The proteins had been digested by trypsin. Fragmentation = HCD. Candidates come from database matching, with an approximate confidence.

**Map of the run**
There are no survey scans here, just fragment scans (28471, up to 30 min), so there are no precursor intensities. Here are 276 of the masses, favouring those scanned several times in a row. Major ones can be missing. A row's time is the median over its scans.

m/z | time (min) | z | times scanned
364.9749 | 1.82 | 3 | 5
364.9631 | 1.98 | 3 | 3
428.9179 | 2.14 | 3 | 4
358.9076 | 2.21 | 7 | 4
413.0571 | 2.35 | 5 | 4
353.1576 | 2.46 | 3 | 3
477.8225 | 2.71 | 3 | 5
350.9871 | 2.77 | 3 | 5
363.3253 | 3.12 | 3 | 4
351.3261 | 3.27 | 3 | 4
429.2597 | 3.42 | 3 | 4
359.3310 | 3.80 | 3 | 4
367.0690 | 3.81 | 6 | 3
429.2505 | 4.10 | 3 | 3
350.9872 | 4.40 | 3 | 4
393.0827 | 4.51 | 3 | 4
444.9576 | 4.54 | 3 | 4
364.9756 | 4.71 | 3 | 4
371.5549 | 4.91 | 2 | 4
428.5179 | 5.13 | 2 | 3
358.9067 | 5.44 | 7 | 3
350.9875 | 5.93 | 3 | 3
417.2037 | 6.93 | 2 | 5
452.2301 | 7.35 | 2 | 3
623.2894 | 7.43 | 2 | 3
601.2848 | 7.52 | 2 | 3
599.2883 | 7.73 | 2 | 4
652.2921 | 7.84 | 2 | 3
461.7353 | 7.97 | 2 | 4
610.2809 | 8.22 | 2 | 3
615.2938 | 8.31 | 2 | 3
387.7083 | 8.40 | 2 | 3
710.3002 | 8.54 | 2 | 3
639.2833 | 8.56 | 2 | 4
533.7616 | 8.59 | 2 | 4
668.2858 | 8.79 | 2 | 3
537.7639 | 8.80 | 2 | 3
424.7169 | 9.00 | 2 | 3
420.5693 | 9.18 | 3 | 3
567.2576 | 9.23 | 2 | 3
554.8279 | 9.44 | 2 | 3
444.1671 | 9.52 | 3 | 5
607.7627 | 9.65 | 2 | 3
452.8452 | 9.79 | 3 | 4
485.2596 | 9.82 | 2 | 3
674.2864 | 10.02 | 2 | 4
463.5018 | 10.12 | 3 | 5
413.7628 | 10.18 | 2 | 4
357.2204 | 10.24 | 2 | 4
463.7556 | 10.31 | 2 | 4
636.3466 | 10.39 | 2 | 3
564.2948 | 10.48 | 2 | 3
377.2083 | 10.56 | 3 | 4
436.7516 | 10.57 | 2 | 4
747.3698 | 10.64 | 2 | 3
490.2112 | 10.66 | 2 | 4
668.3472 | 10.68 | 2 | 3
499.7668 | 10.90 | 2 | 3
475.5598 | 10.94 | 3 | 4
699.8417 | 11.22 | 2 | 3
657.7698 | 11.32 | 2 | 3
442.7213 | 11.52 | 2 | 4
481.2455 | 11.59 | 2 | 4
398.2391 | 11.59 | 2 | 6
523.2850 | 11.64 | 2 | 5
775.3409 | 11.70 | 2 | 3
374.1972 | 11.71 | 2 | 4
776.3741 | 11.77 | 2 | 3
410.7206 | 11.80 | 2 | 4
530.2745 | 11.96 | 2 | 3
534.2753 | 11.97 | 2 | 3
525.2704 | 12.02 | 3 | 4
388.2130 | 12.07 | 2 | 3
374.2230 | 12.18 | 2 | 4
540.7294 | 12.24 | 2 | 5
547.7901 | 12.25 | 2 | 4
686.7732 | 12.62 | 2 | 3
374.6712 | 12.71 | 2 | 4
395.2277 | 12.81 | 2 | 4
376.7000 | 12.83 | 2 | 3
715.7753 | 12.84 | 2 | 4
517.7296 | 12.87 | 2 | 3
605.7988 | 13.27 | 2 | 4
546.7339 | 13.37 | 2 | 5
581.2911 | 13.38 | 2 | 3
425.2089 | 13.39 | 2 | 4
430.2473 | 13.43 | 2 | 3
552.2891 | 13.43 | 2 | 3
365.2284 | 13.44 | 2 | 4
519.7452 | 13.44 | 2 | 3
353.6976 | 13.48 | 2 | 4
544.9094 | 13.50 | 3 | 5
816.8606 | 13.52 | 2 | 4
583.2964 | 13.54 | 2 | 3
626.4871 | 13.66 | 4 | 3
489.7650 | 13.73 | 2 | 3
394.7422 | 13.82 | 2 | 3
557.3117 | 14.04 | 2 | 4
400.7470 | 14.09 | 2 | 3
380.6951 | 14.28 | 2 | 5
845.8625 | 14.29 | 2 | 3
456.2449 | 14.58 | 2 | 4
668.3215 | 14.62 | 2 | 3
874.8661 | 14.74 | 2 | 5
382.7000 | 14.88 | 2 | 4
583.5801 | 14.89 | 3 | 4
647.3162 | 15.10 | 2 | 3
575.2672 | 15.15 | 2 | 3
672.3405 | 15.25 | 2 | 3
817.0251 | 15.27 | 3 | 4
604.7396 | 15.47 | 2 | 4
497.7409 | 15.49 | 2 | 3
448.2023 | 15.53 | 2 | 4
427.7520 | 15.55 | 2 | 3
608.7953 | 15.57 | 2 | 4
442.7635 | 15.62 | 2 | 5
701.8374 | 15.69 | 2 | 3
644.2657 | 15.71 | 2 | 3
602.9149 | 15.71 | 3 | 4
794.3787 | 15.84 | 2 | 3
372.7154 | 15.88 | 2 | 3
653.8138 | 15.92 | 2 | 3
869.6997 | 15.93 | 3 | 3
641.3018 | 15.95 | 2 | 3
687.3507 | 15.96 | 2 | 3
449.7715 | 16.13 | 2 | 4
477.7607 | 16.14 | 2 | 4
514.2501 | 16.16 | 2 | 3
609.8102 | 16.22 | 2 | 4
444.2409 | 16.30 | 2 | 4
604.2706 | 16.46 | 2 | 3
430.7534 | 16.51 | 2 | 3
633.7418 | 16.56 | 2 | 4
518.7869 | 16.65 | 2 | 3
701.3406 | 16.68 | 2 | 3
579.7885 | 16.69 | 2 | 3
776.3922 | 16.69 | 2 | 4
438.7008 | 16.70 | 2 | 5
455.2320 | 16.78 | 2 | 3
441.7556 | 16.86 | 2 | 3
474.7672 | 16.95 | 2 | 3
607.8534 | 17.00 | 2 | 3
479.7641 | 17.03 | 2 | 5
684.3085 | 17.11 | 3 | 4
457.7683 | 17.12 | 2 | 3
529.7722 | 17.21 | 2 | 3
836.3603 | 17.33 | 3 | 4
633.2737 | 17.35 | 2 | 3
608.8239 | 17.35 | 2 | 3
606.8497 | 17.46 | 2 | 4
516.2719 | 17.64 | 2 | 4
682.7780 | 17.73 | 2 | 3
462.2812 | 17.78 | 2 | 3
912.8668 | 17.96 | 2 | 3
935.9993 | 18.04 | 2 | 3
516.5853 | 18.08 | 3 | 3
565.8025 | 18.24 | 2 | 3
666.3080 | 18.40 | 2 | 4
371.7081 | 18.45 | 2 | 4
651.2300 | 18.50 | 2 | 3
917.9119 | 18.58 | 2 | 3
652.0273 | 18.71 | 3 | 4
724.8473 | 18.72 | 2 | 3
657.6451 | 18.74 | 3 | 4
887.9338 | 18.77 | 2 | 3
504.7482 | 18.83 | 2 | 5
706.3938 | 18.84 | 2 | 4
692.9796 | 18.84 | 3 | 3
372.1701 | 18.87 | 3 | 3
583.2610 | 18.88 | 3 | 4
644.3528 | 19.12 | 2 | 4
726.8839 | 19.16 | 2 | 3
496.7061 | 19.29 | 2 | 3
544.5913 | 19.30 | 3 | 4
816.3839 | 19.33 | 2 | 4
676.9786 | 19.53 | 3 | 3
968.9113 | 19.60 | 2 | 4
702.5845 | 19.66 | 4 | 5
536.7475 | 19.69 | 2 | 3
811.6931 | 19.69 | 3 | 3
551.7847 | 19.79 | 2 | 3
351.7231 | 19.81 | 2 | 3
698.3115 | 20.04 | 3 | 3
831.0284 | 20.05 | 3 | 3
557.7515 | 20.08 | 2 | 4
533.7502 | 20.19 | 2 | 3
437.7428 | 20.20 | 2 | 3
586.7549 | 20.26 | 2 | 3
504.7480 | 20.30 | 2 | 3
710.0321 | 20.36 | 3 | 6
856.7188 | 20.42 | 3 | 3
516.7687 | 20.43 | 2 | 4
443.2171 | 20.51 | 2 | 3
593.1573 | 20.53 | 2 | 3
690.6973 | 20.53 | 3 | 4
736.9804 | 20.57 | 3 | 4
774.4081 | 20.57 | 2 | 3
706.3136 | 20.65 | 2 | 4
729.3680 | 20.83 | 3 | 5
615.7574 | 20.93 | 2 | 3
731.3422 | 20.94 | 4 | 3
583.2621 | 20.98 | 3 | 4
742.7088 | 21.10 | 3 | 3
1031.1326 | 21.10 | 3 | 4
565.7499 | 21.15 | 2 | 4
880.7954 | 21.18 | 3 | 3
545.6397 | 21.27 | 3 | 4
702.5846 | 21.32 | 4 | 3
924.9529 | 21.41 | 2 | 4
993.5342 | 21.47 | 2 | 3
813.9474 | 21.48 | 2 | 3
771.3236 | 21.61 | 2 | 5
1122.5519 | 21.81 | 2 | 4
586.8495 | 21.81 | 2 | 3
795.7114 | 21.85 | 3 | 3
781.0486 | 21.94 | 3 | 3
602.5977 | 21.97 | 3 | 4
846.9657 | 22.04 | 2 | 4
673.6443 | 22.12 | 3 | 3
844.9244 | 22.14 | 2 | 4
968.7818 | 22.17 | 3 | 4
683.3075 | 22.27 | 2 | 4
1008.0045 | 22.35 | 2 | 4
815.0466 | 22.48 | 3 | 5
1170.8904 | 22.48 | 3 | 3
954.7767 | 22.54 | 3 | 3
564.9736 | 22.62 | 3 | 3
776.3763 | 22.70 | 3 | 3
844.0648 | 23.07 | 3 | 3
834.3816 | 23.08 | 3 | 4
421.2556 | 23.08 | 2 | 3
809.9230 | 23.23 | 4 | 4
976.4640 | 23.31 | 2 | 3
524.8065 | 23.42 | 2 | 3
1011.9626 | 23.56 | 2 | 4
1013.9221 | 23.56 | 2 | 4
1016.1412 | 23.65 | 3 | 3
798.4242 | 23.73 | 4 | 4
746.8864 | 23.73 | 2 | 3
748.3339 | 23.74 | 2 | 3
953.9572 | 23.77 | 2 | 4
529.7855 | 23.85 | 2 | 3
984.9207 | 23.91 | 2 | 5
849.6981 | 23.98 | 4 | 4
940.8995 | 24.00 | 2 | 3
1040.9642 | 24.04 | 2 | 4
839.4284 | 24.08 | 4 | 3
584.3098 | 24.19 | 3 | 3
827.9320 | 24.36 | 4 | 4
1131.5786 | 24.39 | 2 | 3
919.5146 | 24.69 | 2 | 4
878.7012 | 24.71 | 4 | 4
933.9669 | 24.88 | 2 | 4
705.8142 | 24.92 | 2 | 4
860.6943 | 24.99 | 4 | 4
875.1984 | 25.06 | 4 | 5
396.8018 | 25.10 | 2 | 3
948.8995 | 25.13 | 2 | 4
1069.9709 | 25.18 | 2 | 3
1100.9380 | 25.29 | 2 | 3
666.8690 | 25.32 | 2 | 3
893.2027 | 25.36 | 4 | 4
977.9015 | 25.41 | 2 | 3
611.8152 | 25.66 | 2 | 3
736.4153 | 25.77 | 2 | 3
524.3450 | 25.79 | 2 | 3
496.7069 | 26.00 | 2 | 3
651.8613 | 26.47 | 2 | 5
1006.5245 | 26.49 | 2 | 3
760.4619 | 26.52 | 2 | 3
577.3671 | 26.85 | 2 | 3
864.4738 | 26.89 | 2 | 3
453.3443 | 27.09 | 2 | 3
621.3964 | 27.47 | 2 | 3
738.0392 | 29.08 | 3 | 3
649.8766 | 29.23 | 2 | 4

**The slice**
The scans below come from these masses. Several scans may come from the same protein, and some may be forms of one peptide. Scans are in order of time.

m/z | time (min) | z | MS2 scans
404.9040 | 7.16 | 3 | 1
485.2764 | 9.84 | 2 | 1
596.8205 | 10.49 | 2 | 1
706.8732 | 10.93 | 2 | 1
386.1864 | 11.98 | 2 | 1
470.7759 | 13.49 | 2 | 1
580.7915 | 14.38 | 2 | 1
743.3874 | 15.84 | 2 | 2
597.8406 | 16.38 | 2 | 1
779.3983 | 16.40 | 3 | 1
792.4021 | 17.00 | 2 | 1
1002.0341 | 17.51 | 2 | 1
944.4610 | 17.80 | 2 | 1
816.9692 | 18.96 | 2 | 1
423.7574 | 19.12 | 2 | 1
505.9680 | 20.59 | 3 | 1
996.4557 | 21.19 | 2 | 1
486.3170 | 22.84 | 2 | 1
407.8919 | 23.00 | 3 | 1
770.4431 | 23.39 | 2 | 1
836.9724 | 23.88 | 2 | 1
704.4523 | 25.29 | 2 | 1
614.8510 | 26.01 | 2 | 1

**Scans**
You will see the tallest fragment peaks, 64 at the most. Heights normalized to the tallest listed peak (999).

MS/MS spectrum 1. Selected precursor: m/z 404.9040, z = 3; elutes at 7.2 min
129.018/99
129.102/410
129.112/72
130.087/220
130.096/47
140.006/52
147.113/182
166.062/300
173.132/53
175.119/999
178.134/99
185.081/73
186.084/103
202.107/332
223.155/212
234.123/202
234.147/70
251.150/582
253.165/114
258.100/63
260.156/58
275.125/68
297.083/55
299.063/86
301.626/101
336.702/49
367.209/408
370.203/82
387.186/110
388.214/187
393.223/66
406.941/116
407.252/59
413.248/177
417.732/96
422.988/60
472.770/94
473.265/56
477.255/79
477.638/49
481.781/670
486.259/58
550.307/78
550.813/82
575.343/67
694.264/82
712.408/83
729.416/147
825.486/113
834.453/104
Marked peaks: 147.113 y1; 234.147 y2; 712.408 y7; 481.781 y9++; 550.307 y10++; 367.209 y10+++; 251.150 b2; 388.214 b3; 825.486 b7; 413.248 b7++; 129.102 y1-H2O; 130.087 y1-NH3; 472.770 y9-H2O++; 473.265 y9-NH3++; 370.203 b3-H2O; 223.155 a2; 407.252 internal-HLR; 129.112 R immonium; 550.813 y10++ isotope
Peptide call: LHHLRPAPGSK
P(correct): 0.99
Also possible: none in contention

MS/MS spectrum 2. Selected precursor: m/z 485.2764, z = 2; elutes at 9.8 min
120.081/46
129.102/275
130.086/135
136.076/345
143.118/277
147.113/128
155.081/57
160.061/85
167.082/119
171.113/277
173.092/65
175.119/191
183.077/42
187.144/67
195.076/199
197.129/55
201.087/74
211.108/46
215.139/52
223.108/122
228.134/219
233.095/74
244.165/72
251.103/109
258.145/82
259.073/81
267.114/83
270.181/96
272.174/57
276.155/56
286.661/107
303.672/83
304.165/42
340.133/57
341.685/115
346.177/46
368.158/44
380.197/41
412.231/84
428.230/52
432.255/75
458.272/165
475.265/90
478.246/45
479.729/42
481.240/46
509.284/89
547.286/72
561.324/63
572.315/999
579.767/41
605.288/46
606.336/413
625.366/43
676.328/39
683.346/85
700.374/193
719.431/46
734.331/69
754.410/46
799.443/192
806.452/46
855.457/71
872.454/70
Marked peaks: 147.113 y1; 276.155 y2; 625.366 y5; 754.410 y6; 855.457 y7; 428.230 y7++; 215.139 b2; 481.240 b4; 129.102 y1-H2O; 130.086 y1-NH3; 258.145 y2-H2O; 197.129 b2-H2O; 187.144 a2
Peptide call: ITEHLVEK via the M+1 peak
P(correct): 0.90
Also possible: none in contention
Likely interfering peptide: AVVQPGGSVR, 2+, precursor 485.28. Ions: 171.113 b2; 175.119 y1; 270.181 b3; 475.265 y5; 572.315 y6; 700.374 y7; 799.443 y8

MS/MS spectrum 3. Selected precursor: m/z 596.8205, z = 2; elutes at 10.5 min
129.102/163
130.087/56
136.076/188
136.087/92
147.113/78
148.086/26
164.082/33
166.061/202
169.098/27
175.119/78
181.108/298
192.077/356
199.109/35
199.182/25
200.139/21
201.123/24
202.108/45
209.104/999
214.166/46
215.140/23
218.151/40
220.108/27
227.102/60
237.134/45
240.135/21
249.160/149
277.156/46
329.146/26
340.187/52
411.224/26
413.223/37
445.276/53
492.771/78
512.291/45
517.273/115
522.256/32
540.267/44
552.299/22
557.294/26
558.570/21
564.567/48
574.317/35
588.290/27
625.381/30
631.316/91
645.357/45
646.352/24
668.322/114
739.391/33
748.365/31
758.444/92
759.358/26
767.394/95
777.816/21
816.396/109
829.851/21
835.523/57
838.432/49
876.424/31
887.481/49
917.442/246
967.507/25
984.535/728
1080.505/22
Marked peaks: 147.113 y1; 218.151 y2; 445.276 y4; 574.317 y5; 645.357 y6; 758.444 y7; 887.481 y8; 984.535 y9; 492.771 y9++; 209.104 b2; 748.365 b7; 876.424 b8; 129.102 y1-H2O; 130.087 y1-NH3; 200.139 y2-H2O; 201.123 y2-NH3; 557.294 y5-NH3; 967.507 y9-NH3; 552.299 y10-H2O++; 181.108 a2; 199.109 internal-PE-CO; 227.102 internal-PE; 329.146 internal-AEQ; 340.187 internal-PEL; 411.224 internal-PELA; 540.267 internal-PELAE; 668.322 internal-PELAEQ
Peptide call: AHPELAEQVAK
P(correct): 0.99
Also possible: none in contention

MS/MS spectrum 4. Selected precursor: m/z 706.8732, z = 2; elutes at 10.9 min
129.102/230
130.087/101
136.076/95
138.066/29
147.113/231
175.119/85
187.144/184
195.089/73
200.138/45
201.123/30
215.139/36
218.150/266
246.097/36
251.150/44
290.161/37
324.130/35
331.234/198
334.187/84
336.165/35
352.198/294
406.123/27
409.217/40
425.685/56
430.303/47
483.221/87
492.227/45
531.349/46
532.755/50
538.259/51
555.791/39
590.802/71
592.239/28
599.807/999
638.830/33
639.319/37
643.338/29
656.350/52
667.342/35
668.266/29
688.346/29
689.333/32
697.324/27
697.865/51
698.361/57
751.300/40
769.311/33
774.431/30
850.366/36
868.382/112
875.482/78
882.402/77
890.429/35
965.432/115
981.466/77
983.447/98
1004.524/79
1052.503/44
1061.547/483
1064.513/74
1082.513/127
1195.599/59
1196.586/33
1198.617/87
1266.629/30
Marked peaks: 147.113 y1; 218.150 y2; 331.234 y3; 430.303 y4; 531.349 y5; 774.431 y7; 875.482 y8; 1004.524 y9; 1061.547 y10; 1198.617 y11; 599.807 y11++; 656.350 y12++; 215.139 b2; 352.198 b3; 409.217 b4; 538.259 b5; 639.319 b6; 882.402 b8; 983.447 b9; 492.227 b9++; 1082.513 b10; 1195.599 b11; 1266.629 b12; 129.102 y1-H2O; 130.087 y1-NH3; 200.138 y2-H2O; 201.123 y2-NH3; 590.802 y11-H2O++; 334.187 b3-H2O; 965.432 b9-H2O; 483.221 b9-H2O++; 1064.513 b10-H2O; 532.755 b10-H2O++; 187.144 a2; 697.865 precursor-H2O++; 698.361 precursor-NH3++; 195.089 internal-HG; 251.150 internal-LH; 324.130 internal-HGE
Peptide call: TLHGETNETVLAK
P(correct): 0.99
Also possible: none in contention

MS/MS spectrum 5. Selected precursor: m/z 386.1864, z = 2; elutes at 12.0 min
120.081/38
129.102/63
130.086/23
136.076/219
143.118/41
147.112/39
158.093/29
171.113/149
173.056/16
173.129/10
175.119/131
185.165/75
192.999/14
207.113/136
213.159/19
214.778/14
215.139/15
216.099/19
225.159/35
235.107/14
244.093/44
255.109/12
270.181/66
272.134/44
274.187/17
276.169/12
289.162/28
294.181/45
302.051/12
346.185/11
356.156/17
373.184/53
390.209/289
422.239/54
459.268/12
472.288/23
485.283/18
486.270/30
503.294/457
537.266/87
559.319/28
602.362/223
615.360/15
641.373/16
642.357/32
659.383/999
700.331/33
Marked peaks: 147.112 y1; 294.181 y2; 422.239 y4; 537.266 y5; 700.331 y6; 235.107 b2; 129.102 y1-H2O; 130.086 y1-NH3; 276.169 y2-H2O; 207.113 a2; 120.081 F immonium; 136.076 Y immonium
Peptide call: AYDGAFK
P(correct): 0.99
Also possible: none in contention

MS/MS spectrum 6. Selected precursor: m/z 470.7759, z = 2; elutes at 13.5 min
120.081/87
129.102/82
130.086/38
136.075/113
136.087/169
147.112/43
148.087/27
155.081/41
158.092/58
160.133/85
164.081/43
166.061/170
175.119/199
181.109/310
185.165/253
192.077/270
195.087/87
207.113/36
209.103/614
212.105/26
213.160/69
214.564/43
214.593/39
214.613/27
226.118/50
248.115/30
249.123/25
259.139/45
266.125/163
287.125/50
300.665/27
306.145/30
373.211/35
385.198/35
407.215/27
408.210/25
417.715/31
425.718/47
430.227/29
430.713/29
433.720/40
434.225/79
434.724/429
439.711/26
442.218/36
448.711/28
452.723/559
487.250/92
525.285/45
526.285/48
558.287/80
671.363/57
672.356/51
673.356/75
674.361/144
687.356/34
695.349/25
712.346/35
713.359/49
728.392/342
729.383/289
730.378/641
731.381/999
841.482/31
Marked peaks: 147.112 y1; 373.211 y3; 430.227 y4; 487.250 y5; 558.287 y6; 671.363 y7; 728.392 y8; 841.482 y9; 213.160 b2; 129.102 y1-H2O; 130.086 y1-NH3; 185.165 a2
Peptide call: VIGIAGGPEK
P(correct): 0.90
Also possible: none in contention

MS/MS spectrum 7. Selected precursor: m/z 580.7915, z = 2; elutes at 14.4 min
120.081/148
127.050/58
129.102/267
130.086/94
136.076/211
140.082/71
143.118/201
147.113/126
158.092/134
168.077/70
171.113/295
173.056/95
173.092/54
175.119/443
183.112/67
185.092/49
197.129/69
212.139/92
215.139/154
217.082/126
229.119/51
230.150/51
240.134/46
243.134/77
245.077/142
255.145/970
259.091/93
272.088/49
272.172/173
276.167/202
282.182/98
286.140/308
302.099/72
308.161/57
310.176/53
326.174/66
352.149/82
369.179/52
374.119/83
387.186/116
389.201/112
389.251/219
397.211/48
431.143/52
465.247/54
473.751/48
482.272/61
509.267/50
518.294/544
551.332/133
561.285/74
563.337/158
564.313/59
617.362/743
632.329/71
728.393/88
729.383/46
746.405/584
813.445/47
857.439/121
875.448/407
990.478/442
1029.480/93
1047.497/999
Marked peaks: 175.119 y1; 276.167 y2; 389.251 y3; 518.294 y4; 617.362 y5; 746.405 y6; 875.448 y7; 990.478 y8; 1047.497 y9; 171.113 b2; 286.140 b3; 158.092 y1-NH3; 728.393 y6-H2O; 729.383 y6-NH3; 857.439 y7-H2O; 1029.480 y9-H2O; 143.118 a2; 173.056 internal-GD; 197.129 internal-IT-H2O; 215.139 internal-IT; 217.082 internal-DE-CO; 229.119 internal-EV; 243.134 internal-EI; 245.077 internal-DE; 259.091 internal-EE; 302.099 internal-GDE; 374.119 internal-DEE; 431.143 internal-GDEE
Peptide call: LGDEEVEITR
P(correct): 0.99
Also possible: none in contention

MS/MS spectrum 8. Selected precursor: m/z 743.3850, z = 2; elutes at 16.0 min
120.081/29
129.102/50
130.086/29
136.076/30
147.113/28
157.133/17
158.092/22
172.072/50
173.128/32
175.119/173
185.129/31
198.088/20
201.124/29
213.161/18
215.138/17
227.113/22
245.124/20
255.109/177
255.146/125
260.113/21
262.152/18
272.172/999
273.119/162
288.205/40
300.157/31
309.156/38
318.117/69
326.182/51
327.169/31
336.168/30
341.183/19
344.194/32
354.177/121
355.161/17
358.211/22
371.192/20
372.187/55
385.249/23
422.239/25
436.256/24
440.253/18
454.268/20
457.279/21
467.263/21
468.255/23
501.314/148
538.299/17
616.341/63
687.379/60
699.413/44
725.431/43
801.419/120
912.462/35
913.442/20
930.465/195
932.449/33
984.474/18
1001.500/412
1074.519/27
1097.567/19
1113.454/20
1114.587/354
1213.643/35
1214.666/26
Marked peaks: 175.119 y1; 288.205 y2; 501.314 y5; 616.341 y6; 687.379 y7; 344.194 y7++; 801.419 y8; 930.465 y9; 1001.500 y10; 1114.587 y11; 1213.643 y12; 172.072 b2; 273.119 b3; 372.187 b4; 158.092 y1-NH3; 912.462 y9-H2O; 913.442 y9-NH3; 984.474 y10-NH3; 1097.567 y11-NH3; 255.109 b3-H2O; 354.177 b4-H2O; 355.161 b4-NH3; 467.263 b5-H2O; 538.299 b6-H2O; 245.124 a3; 157.133 internal-LA-CO; 173.128 internal-TV-CO; 185.129 internal-LA; 201.124 internal-TV; 213.161 internal-VL
Peptide call: GNTVLAENADGGVIR
P(correct): 0.99
Also possible: none in contention

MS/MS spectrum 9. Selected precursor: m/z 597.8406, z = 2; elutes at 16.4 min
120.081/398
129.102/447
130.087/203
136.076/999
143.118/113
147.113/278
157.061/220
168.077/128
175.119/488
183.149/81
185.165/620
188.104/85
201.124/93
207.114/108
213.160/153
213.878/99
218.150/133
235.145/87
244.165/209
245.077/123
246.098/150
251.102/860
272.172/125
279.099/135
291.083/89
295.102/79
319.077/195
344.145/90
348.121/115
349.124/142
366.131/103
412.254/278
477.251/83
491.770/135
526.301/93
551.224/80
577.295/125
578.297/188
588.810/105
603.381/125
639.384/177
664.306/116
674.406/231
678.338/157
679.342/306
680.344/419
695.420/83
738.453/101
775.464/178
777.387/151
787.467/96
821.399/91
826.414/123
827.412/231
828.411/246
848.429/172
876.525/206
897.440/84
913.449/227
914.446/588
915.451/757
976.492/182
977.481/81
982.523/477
Marked peaks: 147.113 y1; 244.165 y2; 412.254 y4; 526.301 y5; 639.384 y6; 738.453 y7; 982.523 y9; 491.770 y9++; 213.160 b2; 129.102 y1-H2O; 130.087 y1-NH3; 185.165 a2
Peptide call: LVDEVLNPAPK
P(correct): 0.99
Also possible: none in contention

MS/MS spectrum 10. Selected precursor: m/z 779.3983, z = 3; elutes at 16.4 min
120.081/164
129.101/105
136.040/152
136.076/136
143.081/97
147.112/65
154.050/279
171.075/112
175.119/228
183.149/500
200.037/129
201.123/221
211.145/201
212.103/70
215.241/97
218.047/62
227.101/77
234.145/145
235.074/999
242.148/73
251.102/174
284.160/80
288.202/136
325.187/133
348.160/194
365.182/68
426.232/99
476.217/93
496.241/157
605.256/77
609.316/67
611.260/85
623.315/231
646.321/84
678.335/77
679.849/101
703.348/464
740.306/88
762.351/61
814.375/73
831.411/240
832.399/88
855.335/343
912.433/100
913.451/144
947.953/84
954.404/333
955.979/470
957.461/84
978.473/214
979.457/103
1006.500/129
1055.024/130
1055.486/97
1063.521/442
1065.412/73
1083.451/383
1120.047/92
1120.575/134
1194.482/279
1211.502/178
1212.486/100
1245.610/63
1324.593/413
Marked peaks: 175.119 y1; 646.321 y7; 703.348 y8; 831.411 y9; 978.473 y10; 955.979 y18++; 1006.500 y19++; 1063.521 y20++; 1120.047 y21++; 211.145 b2; 325.187 b3; 426.232 b4; 1245.610 b11; 623.315 b11++; 679.849 b12++; 814.375 y9-NH3; 1055.024 y20-NH3++; 183.149 a2; 120.081 F immonium
Peptide call: PLNTPERPNPELFQGGNSAAAR
P(correct): 0.90
Also possible: none in contention

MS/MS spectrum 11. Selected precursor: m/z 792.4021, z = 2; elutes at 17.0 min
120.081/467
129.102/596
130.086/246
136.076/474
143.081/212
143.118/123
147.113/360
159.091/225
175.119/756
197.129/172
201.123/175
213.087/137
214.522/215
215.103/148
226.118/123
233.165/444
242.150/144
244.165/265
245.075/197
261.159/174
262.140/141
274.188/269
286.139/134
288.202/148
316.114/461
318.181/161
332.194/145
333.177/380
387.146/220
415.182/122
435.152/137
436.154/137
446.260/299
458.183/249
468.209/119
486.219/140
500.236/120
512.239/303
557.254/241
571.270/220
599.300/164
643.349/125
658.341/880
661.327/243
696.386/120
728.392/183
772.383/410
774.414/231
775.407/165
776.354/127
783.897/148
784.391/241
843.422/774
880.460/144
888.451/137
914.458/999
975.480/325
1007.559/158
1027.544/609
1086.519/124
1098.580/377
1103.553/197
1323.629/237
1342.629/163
Marked peaks: 147.113 y1; 262.140 y2; 333.177 y3; 446.260 y4; 658.341 y6; 772.383 y7; 843.422 y8; 914.458 y9; 1027.544 y10; 1098.580 y11; 143.081 b2; 242.150 b3; 486.219 b5; 557.254 b6; 129.102 y1-H2O; 130.086 y1-NH3; 468.209 b5-H2O; 286.139 internal-AVD; 316.114 internal-DEA; 415.182 internal-AVDE; 512.239 internal-PDIAD
Peptide call: AAVDEALAANPDIADK
P(correct): 0.99
Also possible: none in contention

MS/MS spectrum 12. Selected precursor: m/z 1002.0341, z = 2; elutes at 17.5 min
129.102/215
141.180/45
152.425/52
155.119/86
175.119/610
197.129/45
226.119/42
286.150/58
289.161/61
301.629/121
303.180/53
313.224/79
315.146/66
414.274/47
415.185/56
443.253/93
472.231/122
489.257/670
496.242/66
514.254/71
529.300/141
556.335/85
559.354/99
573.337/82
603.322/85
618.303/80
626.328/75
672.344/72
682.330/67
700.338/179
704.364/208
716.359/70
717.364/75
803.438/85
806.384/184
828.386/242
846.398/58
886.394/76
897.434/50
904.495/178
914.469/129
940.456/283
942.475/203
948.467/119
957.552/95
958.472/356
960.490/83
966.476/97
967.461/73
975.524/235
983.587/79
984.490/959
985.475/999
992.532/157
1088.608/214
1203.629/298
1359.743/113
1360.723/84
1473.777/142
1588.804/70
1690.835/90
Marked peaks: 175.119 y1; 289.161 y3; 603.322 y7; 704.364 y8; 803.438 y9; 904.495 y10; 975.524 y11; 1088.608 y12; 1203.629 y13; 1359.743 y15; 1473.777 y16; 1588.804 y17; 313.224 b3; 414.274 b4; 529.300 b5; 914.469 b9; 897.434 b9-NH3; 992.532 precursor-H2O++
Peptide call: KLATDNGVDLATVTGTGVGGR via the M+1 peak
P(correct): 0.99
Also possible: none in contention

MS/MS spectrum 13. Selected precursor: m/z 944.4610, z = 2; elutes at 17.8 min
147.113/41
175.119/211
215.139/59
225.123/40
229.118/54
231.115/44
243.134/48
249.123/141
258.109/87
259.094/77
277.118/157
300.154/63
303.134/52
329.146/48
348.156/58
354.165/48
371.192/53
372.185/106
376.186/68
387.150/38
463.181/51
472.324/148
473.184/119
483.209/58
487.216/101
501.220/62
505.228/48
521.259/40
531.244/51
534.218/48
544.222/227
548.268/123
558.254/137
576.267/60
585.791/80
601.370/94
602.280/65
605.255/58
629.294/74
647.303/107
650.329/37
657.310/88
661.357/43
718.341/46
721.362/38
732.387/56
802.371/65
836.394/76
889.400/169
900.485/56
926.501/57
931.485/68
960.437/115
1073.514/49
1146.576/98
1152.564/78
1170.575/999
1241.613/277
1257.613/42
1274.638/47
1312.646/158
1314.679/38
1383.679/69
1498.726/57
Marked peaks: 147.113 y1; 521.259 y5; 802.371 y8; 889.400 y9; 960.437 y10; 1073.514 y11; 1170.575 y12; 585.791 y12++; 1241.613 y13; 1312.646 y14; 1383.679 y15; 1498.726 y16; 277.118 b2; 505.228 b4; 576.267 b5; 647.303 b6; 718.341 b7; 1152.564 y12-H2O; 487.216 b4-H2O; 558.254 b5-H2O; 629.294 b6-H2O; 249.123 a2; 548.268 a5; 229.118 internal-LD; 258.109 internal-DAA; 300.154 internal-LDA; 329.146 internal-DAAA; 371.192 internal-LDAA; 376.186 internal-FLD
Peptide call: EFLDAAAPLASGSHADSTK
P(correct): 0.99
Also possible: none in contention

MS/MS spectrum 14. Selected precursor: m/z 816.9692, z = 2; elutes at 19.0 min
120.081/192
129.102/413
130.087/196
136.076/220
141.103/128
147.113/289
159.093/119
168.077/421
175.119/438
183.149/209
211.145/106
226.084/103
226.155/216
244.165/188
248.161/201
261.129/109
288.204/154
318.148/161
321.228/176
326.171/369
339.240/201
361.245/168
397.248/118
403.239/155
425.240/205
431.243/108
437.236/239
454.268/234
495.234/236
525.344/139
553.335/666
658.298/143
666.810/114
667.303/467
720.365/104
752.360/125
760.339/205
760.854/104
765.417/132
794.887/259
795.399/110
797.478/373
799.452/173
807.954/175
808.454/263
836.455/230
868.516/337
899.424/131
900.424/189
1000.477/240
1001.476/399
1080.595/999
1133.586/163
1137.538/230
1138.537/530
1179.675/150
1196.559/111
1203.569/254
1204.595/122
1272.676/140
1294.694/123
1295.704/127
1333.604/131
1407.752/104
Marked peaks: 147.113 y1; 248.161 y2; 361.245 y3; 797.478 y7; 868.516 y8; 1080.595 y10; 1179.675 y11; 1294.694 y12; 226.155 b2; 339.240 b3; 454.268 b4; 553.335 b5; 765.417 b7; 836.455 b8; 1272.676 b12; 129.102 y1-H2O; 130.087 y1-NH3; 321.228 b3-H2O; 437.236 b4-NH3; 525.344 a5; 807.954 precursor-H2O++; 808.454 precursor-NH3++; 326.171 internal-PID; 425.240 internal-PIDV; 1295.704 y12 isotope
Peptide call: KPIDVPDAPPIELTK
P(correct): 0.99
Also possible: none in contention

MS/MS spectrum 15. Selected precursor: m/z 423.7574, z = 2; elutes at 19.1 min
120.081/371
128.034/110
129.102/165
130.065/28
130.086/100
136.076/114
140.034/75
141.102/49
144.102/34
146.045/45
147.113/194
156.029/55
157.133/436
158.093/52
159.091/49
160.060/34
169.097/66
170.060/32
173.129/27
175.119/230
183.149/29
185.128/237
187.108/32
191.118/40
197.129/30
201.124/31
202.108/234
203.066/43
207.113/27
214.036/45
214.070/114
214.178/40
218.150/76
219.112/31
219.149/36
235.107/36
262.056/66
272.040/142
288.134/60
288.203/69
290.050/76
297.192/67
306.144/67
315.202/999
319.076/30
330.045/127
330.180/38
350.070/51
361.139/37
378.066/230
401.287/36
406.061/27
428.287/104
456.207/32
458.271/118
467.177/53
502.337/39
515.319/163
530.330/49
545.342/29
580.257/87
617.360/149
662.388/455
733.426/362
Marked peaks: 147.113 y1; 218.150 y2; 315.202 y3; 428.287 y4; 515.319 y5; 662.388 y6; 733.426 y7; 185.128 b2; 129.102 y1-H2O; 130.086 y1-NH3; 201.124 y2-NH3; 297.192 y3-H2O; 157.133 a2; 141.102 internal-PA-CO; 169.097 internal-PA; 191.118 internal-AF-CO; 207.113 internal-FS-CO; 219.112 internal-AF; 235.107 internal-FS; 288.134 internal-AFS-H2O; 306.144 internal-AFS; 120.081 F immonium
Peptide call: IAFSLPAK
P(correct): 0.99
Also possible: none in contention

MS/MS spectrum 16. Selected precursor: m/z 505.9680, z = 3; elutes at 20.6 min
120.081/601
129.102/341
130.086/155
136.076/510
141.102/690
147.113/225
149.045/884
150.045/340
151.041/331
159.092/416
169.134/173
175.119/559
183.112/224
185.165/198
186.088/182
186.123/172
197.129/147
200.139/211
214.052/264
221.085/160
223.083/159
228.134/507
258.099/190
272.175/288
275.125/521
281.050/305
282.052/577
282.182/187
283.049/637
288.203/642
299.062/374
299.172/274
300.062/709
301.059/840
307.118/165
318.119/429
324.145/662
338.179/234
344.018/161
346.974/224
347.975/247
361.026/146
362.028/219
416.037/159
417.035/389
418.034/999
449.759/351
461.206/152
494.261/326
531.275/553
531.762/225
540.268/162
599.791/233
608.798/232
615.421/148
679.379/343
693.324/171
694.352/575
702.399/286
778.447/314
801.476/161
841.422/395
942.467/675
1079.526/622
Marked peaks: 147.113 y1; 494.261 y4; 679.379 y6; 778.447 y7; 228.134 b2; 129.102 y1-H2O; 130.086 y1-NH3; 200.139 a2; 136.076 Y immonium
Peptide call: LNVLANIVGKPYSK
P(correct): 0.90
Also possible: none in contention

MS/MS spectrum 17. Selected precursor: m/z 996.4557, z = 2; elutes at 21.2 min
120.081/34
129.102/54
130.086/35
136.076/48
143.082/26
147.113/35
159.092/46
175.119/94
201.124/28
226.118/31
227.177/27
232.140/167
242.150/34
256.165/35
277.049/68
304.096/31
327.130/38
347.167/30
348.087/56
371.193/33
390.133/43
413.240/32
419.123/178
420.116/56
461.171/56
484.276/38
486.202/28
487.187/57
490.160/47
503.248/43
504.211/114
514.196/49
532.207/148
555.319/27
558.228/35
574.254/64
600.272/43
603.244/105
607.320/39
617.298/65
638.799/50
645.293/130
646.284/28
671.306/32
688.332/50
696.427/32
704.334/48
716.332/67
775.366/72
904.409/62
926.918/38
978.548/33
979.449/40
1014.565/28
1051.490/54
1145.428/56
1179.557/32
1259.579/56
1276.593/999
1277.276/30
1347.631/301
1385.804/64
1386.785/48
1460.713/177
Marked peaks: 175.119 y1; 232.140 y2; 347.167 y3; 617.298 y6; 704.334 y7; 775.366 y8; 904.409 y9; 1051.490 y10; 1179.557 y11; 1276.593 y12; 638.799 y12++; 1347.631 y13; 1460.713 y14; 143.082 b2; 304.096 b3; 419.123 b4; 532.207 b5; 645.293 b6; 716.332 b7; 600.272 y6-NH3; 1259.579 y12-NH3; 514.196 b5-H2O; 504.211 a5; 688.332 a7; 226.118 internal-PQ; 227.177 internal-IL; 277.049 internal-C[+58.0055]D; 348.087 internal-AC[+58.0055]D; 390.133 internal-C[+58.0055]DI; 413.240 internal-DILA; 461.171 internal-AC[+58.0055]DI; 120.081 F immonium
Peptide call: AAC[+58.0055]DILAPQFEASNGVDGR
P(correct): 0.90
Also possible: none in contention

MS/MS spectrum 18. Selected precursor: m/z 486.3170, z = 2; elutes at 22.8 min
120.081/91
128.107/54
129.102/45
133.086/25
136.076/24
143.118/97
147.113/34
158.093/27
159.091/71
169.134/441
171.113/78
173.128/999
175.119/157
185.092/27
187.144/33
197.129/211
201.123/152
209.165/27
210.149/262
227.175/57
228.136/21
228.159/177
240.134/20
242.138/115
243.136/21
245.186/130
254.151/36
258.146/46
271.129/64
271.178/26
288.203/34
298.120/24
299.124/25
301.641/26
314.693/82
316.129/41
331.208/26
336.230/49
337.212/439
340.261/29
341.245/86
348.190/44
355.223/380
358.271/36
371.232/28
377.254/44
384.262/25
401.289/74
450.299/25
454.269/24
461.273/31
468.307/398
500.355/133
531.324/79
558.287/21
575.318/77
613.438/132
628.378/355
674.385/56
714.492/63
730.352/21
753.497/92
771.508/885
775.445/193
Marked peaks: 175.119 y1; 288.203 y2; 401.289 y3; 500.355 y4; 613.438 y5; 714.492 y6; 771.508 y7; 201.123 b2; 258.146 b3; 158.093 y1-NH3; 271.178 y2-NH3; 384.262 y3-NH3; 753.497 y7-H2O; 377.254 y7-H2O++; 240.134 b3-H2O; 454.269 b5-H2O; 173.128 a2; 371.232 internal-GTLV
Peptide call: SIGTLVLLR
P(correct): 0.99
Also possible: none in contention

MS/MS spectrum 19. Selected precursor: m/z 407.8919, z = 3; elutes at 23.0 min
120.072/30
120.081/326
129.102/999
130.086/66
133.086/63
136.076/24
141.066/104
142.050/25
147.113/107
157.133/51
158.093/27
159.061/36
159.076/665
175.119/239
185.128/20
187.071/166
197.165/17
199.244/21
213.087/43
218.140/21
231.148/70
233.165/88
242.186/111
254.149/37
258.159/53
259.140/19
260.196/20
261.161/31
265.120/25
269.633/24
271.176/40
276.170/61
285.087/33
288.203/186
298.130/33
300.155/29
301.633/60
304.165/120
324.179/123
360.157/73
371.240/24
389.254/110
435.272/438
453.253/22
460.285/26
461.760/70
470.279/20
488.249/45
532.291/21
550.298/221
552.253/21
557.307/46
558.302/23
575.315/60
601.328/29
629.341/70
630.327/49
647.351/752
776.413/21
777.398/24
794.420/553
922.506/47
Marked peaks: 175.119 y1; 288.203 y2; 435.272 y3; 218.140 y3++; 550.298 y4; 647.351 y5; 324.179 y5++; 794.420 y6; 922.506 y7; 461.760 y7++; 187.071 b2; 300.155 b3; 575.315 b5; 158.093 y1-NH3; 271.176 y2-NH3; 532.291 y4-H2O; 629.341 y5-H2O; 630.327 y5-NH3; 776.413 y6-H2O; 777.398 y6-NH3; 557.307 b5-H2O; 159.076 a2; 157.133 internal-AI-CO; 185.128 internal-AI; 213.087 internal-PD; 233.165 internal-FI-CO; 242.186 internal-IK; 261.161 internal-FI; 276.170 internal-KF; 360.157 internal-FPD; 389.254 internal-IKF; 488.249 internal-KFPD; 120.081 F immonium
Peptide call: DAIKFPDFIR
P(correct): 0.99
Also possible: none in contention

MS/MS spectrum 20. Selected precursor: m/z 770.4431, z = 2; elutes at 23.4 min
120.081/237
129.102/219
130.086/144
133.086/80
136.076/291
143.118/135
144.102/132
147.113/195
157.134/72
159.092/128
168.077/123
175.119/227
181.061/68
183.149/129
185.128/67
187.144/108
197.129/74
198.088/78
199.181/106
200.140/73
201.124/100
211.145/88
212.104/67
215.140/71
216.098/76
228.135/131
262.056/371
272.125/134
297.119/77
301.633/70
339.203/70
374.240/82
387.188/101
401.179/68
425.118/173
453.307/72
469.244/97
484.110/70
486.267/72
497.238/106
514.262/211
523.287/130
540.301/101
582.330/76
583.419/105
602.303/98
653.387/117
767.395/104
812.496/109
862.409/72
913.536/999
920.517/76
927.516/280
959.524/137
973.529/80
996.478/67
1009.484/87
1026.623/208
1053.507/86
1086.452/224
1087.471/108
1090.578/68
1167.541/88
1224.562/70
Marked peaks: 147.113 y1; 374.240 y4; 913.536 y9; 1026.623 y10; 401.179 b4; 514.262 b5; 129.102 y1-H2O; 130.086 y1-NH3; 497.238 b5-NH3; 486.267 a5; 228.135 internal-LGG; 540.301 internal-PVTLE; 653.387 internal-PVTLEL
Peptide call: ASQNLIPVTLELGGK
P(correct): 0.90
Also possible: none in contention

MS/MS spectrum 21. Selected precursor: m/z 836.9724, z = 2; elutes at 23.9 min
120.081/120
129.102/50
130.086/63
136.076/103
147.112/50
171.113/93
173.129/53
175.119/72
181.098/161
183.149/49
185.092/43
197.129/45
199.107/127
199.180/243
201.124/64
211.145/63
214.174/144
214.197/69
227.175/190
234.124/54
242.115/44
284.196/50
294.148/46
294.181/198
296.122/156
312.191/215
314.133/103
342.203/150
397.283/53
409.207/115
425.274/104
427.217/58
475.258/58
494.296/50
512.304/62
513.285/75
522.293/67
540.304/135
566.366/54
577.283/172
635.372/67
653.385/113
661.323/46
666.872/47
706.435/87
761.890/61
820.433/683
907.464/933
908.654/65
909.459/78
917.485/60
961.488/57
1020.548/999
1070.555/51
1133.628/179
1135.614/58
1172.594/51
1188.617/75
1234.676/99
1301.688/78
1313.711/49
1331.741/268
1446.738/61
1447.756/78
Marked peaks: 175.119 y1; 475.258 y4; 820.433 y7; 907.464 y8; 1020.548 y9; 1133.628 y10; 1234.676 y11; 1331.741 y12; 1446.738 y13; 227.175 b2; 342.203 b3; 540.304 b5; 653.385 b6; 1313.711 y12-H2O; 522.293 b5-H2O; 635.372 b6-H2O; 199.180 a2; 171.113 internal-PT-CO; 173.129 internal-LS-CO; 181.098 internal-PT-H2O; 185.092 internal-SP; 199.107 internal-PT; 201.124 internal-LS; 294.181 internal-PTI-H2O; 296.122 internal-DPT-H2O; 312.191 internal-PTI; 314.133 internal-DPT; 425.274 internal-PTIL; 427.217 internal-LDPT; 120.081 F immonium
Peptide call: LLDPTILSPTFTAQR
P(correct): 0.99
Also possible: none in contention

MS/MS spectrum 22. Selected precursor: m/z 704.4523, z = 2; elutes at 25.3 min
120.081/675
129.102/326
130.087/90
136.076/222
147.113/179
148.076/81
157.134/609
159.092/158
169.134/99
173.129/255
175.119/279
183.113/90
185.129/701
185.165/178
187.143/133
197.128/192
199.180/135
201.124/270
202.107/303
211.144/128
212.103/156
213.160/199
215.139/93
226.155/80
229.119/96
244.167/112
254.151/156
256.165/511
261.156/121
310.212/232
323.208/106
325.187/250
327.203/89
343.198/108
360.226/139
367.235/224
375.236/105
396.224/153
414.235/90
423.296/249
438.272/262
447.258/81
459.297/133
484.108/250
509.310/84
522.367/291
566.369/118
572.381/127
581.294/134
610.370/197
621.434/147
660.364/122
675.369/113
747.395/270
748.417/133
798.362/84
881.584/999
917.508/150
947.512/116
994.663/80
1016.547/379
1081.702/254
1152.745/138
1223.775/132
Marked peaks: 147.113 y1; 261.156 y2; 360.226 y3; 459.297 y4; 572.381 y5; 881.584 y8; 994.663 y9; 1081.702 y10; 1152.745 y11; 1223.775 y12; 185.129 b2; 256.165 b3; 327.203 b4; 414.235 b5; 129.102 y1-H2O; 130.087 y1-NH3; 343.198 y3-NH3; 396.224 b5-H2O; 509.310 b6-H2O; 157.134 a2; 310.212 internal-LPV; 423.296 internal-LPVI; 522.367 internal-PVILV; 621.434 internal-PVILVV
Peptide call: ALAASLPVILVVNK
P(correct): 0.99
Also possible: none in contention

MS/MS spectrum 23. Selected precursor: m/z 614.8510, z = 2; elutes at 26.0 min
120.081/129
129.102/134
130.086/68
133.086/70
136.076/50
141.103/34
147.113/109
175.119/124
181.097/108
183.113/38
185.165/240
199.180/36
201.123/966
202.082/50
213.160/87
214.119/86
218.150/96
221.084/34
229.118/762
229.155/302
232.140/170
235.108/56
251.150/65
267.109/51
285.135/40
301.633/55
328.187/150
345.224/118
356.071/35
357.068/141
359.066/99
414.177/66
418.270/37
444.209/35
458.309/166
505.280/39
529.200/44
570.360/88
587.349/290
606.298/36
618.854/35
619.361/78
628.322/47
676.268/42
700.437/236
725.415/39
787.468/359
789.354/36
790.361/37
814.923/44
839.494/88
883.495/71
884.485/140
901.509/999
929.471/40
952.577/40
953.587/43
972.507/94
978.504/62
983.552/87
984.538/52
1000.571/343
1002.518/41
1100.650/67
Marked peaks: 175.119 y1; 232.140 y2; 345.224 y3; 458.309 y4; 587.349 y5; 700.437 y6; 787.468 y7; 901.509 y8; 1000.571 y9; 229.118 b2; 328.187 b3; 883.495 y8-H2O; 983.552 y9-NH3; 201.123 a2; 185.165 internal-LV-CO; 202.082 internal-NS; 213.160 internal-LV; 214.119 internal-VN; 444.209 internal-NSLE
Peptide call: DLVNSLELLGR
P(correct): 0.99
Also possible: none in contention

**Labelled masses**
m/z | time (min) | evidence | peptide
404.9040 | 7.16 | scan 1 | LHHLRPAPGSK
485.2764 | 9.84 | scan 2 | ITEHLVEK via the M+1 peak
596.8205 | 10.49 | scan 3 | AHPELAEQVAK
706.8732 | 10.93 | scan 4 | TLHGETNETVLAK
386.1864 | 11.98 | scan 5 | AYDGAFK
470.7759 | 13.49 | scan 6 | VIGIAGGPEK
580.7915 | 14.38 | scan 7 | LGDEEVEITR
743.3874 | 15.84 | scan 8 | GNTVLAENADGGVIR
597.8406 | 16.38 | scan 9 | LVDEVLNPAPK
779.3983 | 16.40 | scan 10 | PLNTPERPNPELFQGGNSAAAR
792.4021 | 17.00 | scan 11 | AAVDEALAANPDIADK
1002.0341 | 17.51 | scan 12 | KLATDNGVDLATVTGTGVGGR via the M+1 peak
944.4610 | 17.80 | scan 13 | EFLDAAAPLASGSHADSTK
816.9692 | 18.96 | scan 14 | KPIDVPDAPPIELTK
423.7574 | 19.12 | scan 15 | IAFSLPAK
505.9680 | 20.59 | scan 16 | LNVLANIVGKPYSK
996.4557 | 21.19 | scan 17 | AAC[+58.0055]DILAPQFEASNGVDGR
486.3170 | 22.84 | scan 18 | SIGTLVLLR
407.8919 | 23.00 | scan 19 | DAIKFPDFIR
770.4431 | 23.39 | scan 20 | ASQNLIPVTLELGGK
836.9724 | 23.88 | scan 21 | LLDPTILSPTFTAQR
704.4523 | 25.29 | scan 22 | ALAASLPVILVVNK
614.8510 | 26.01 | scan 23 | DLVNSLELLGR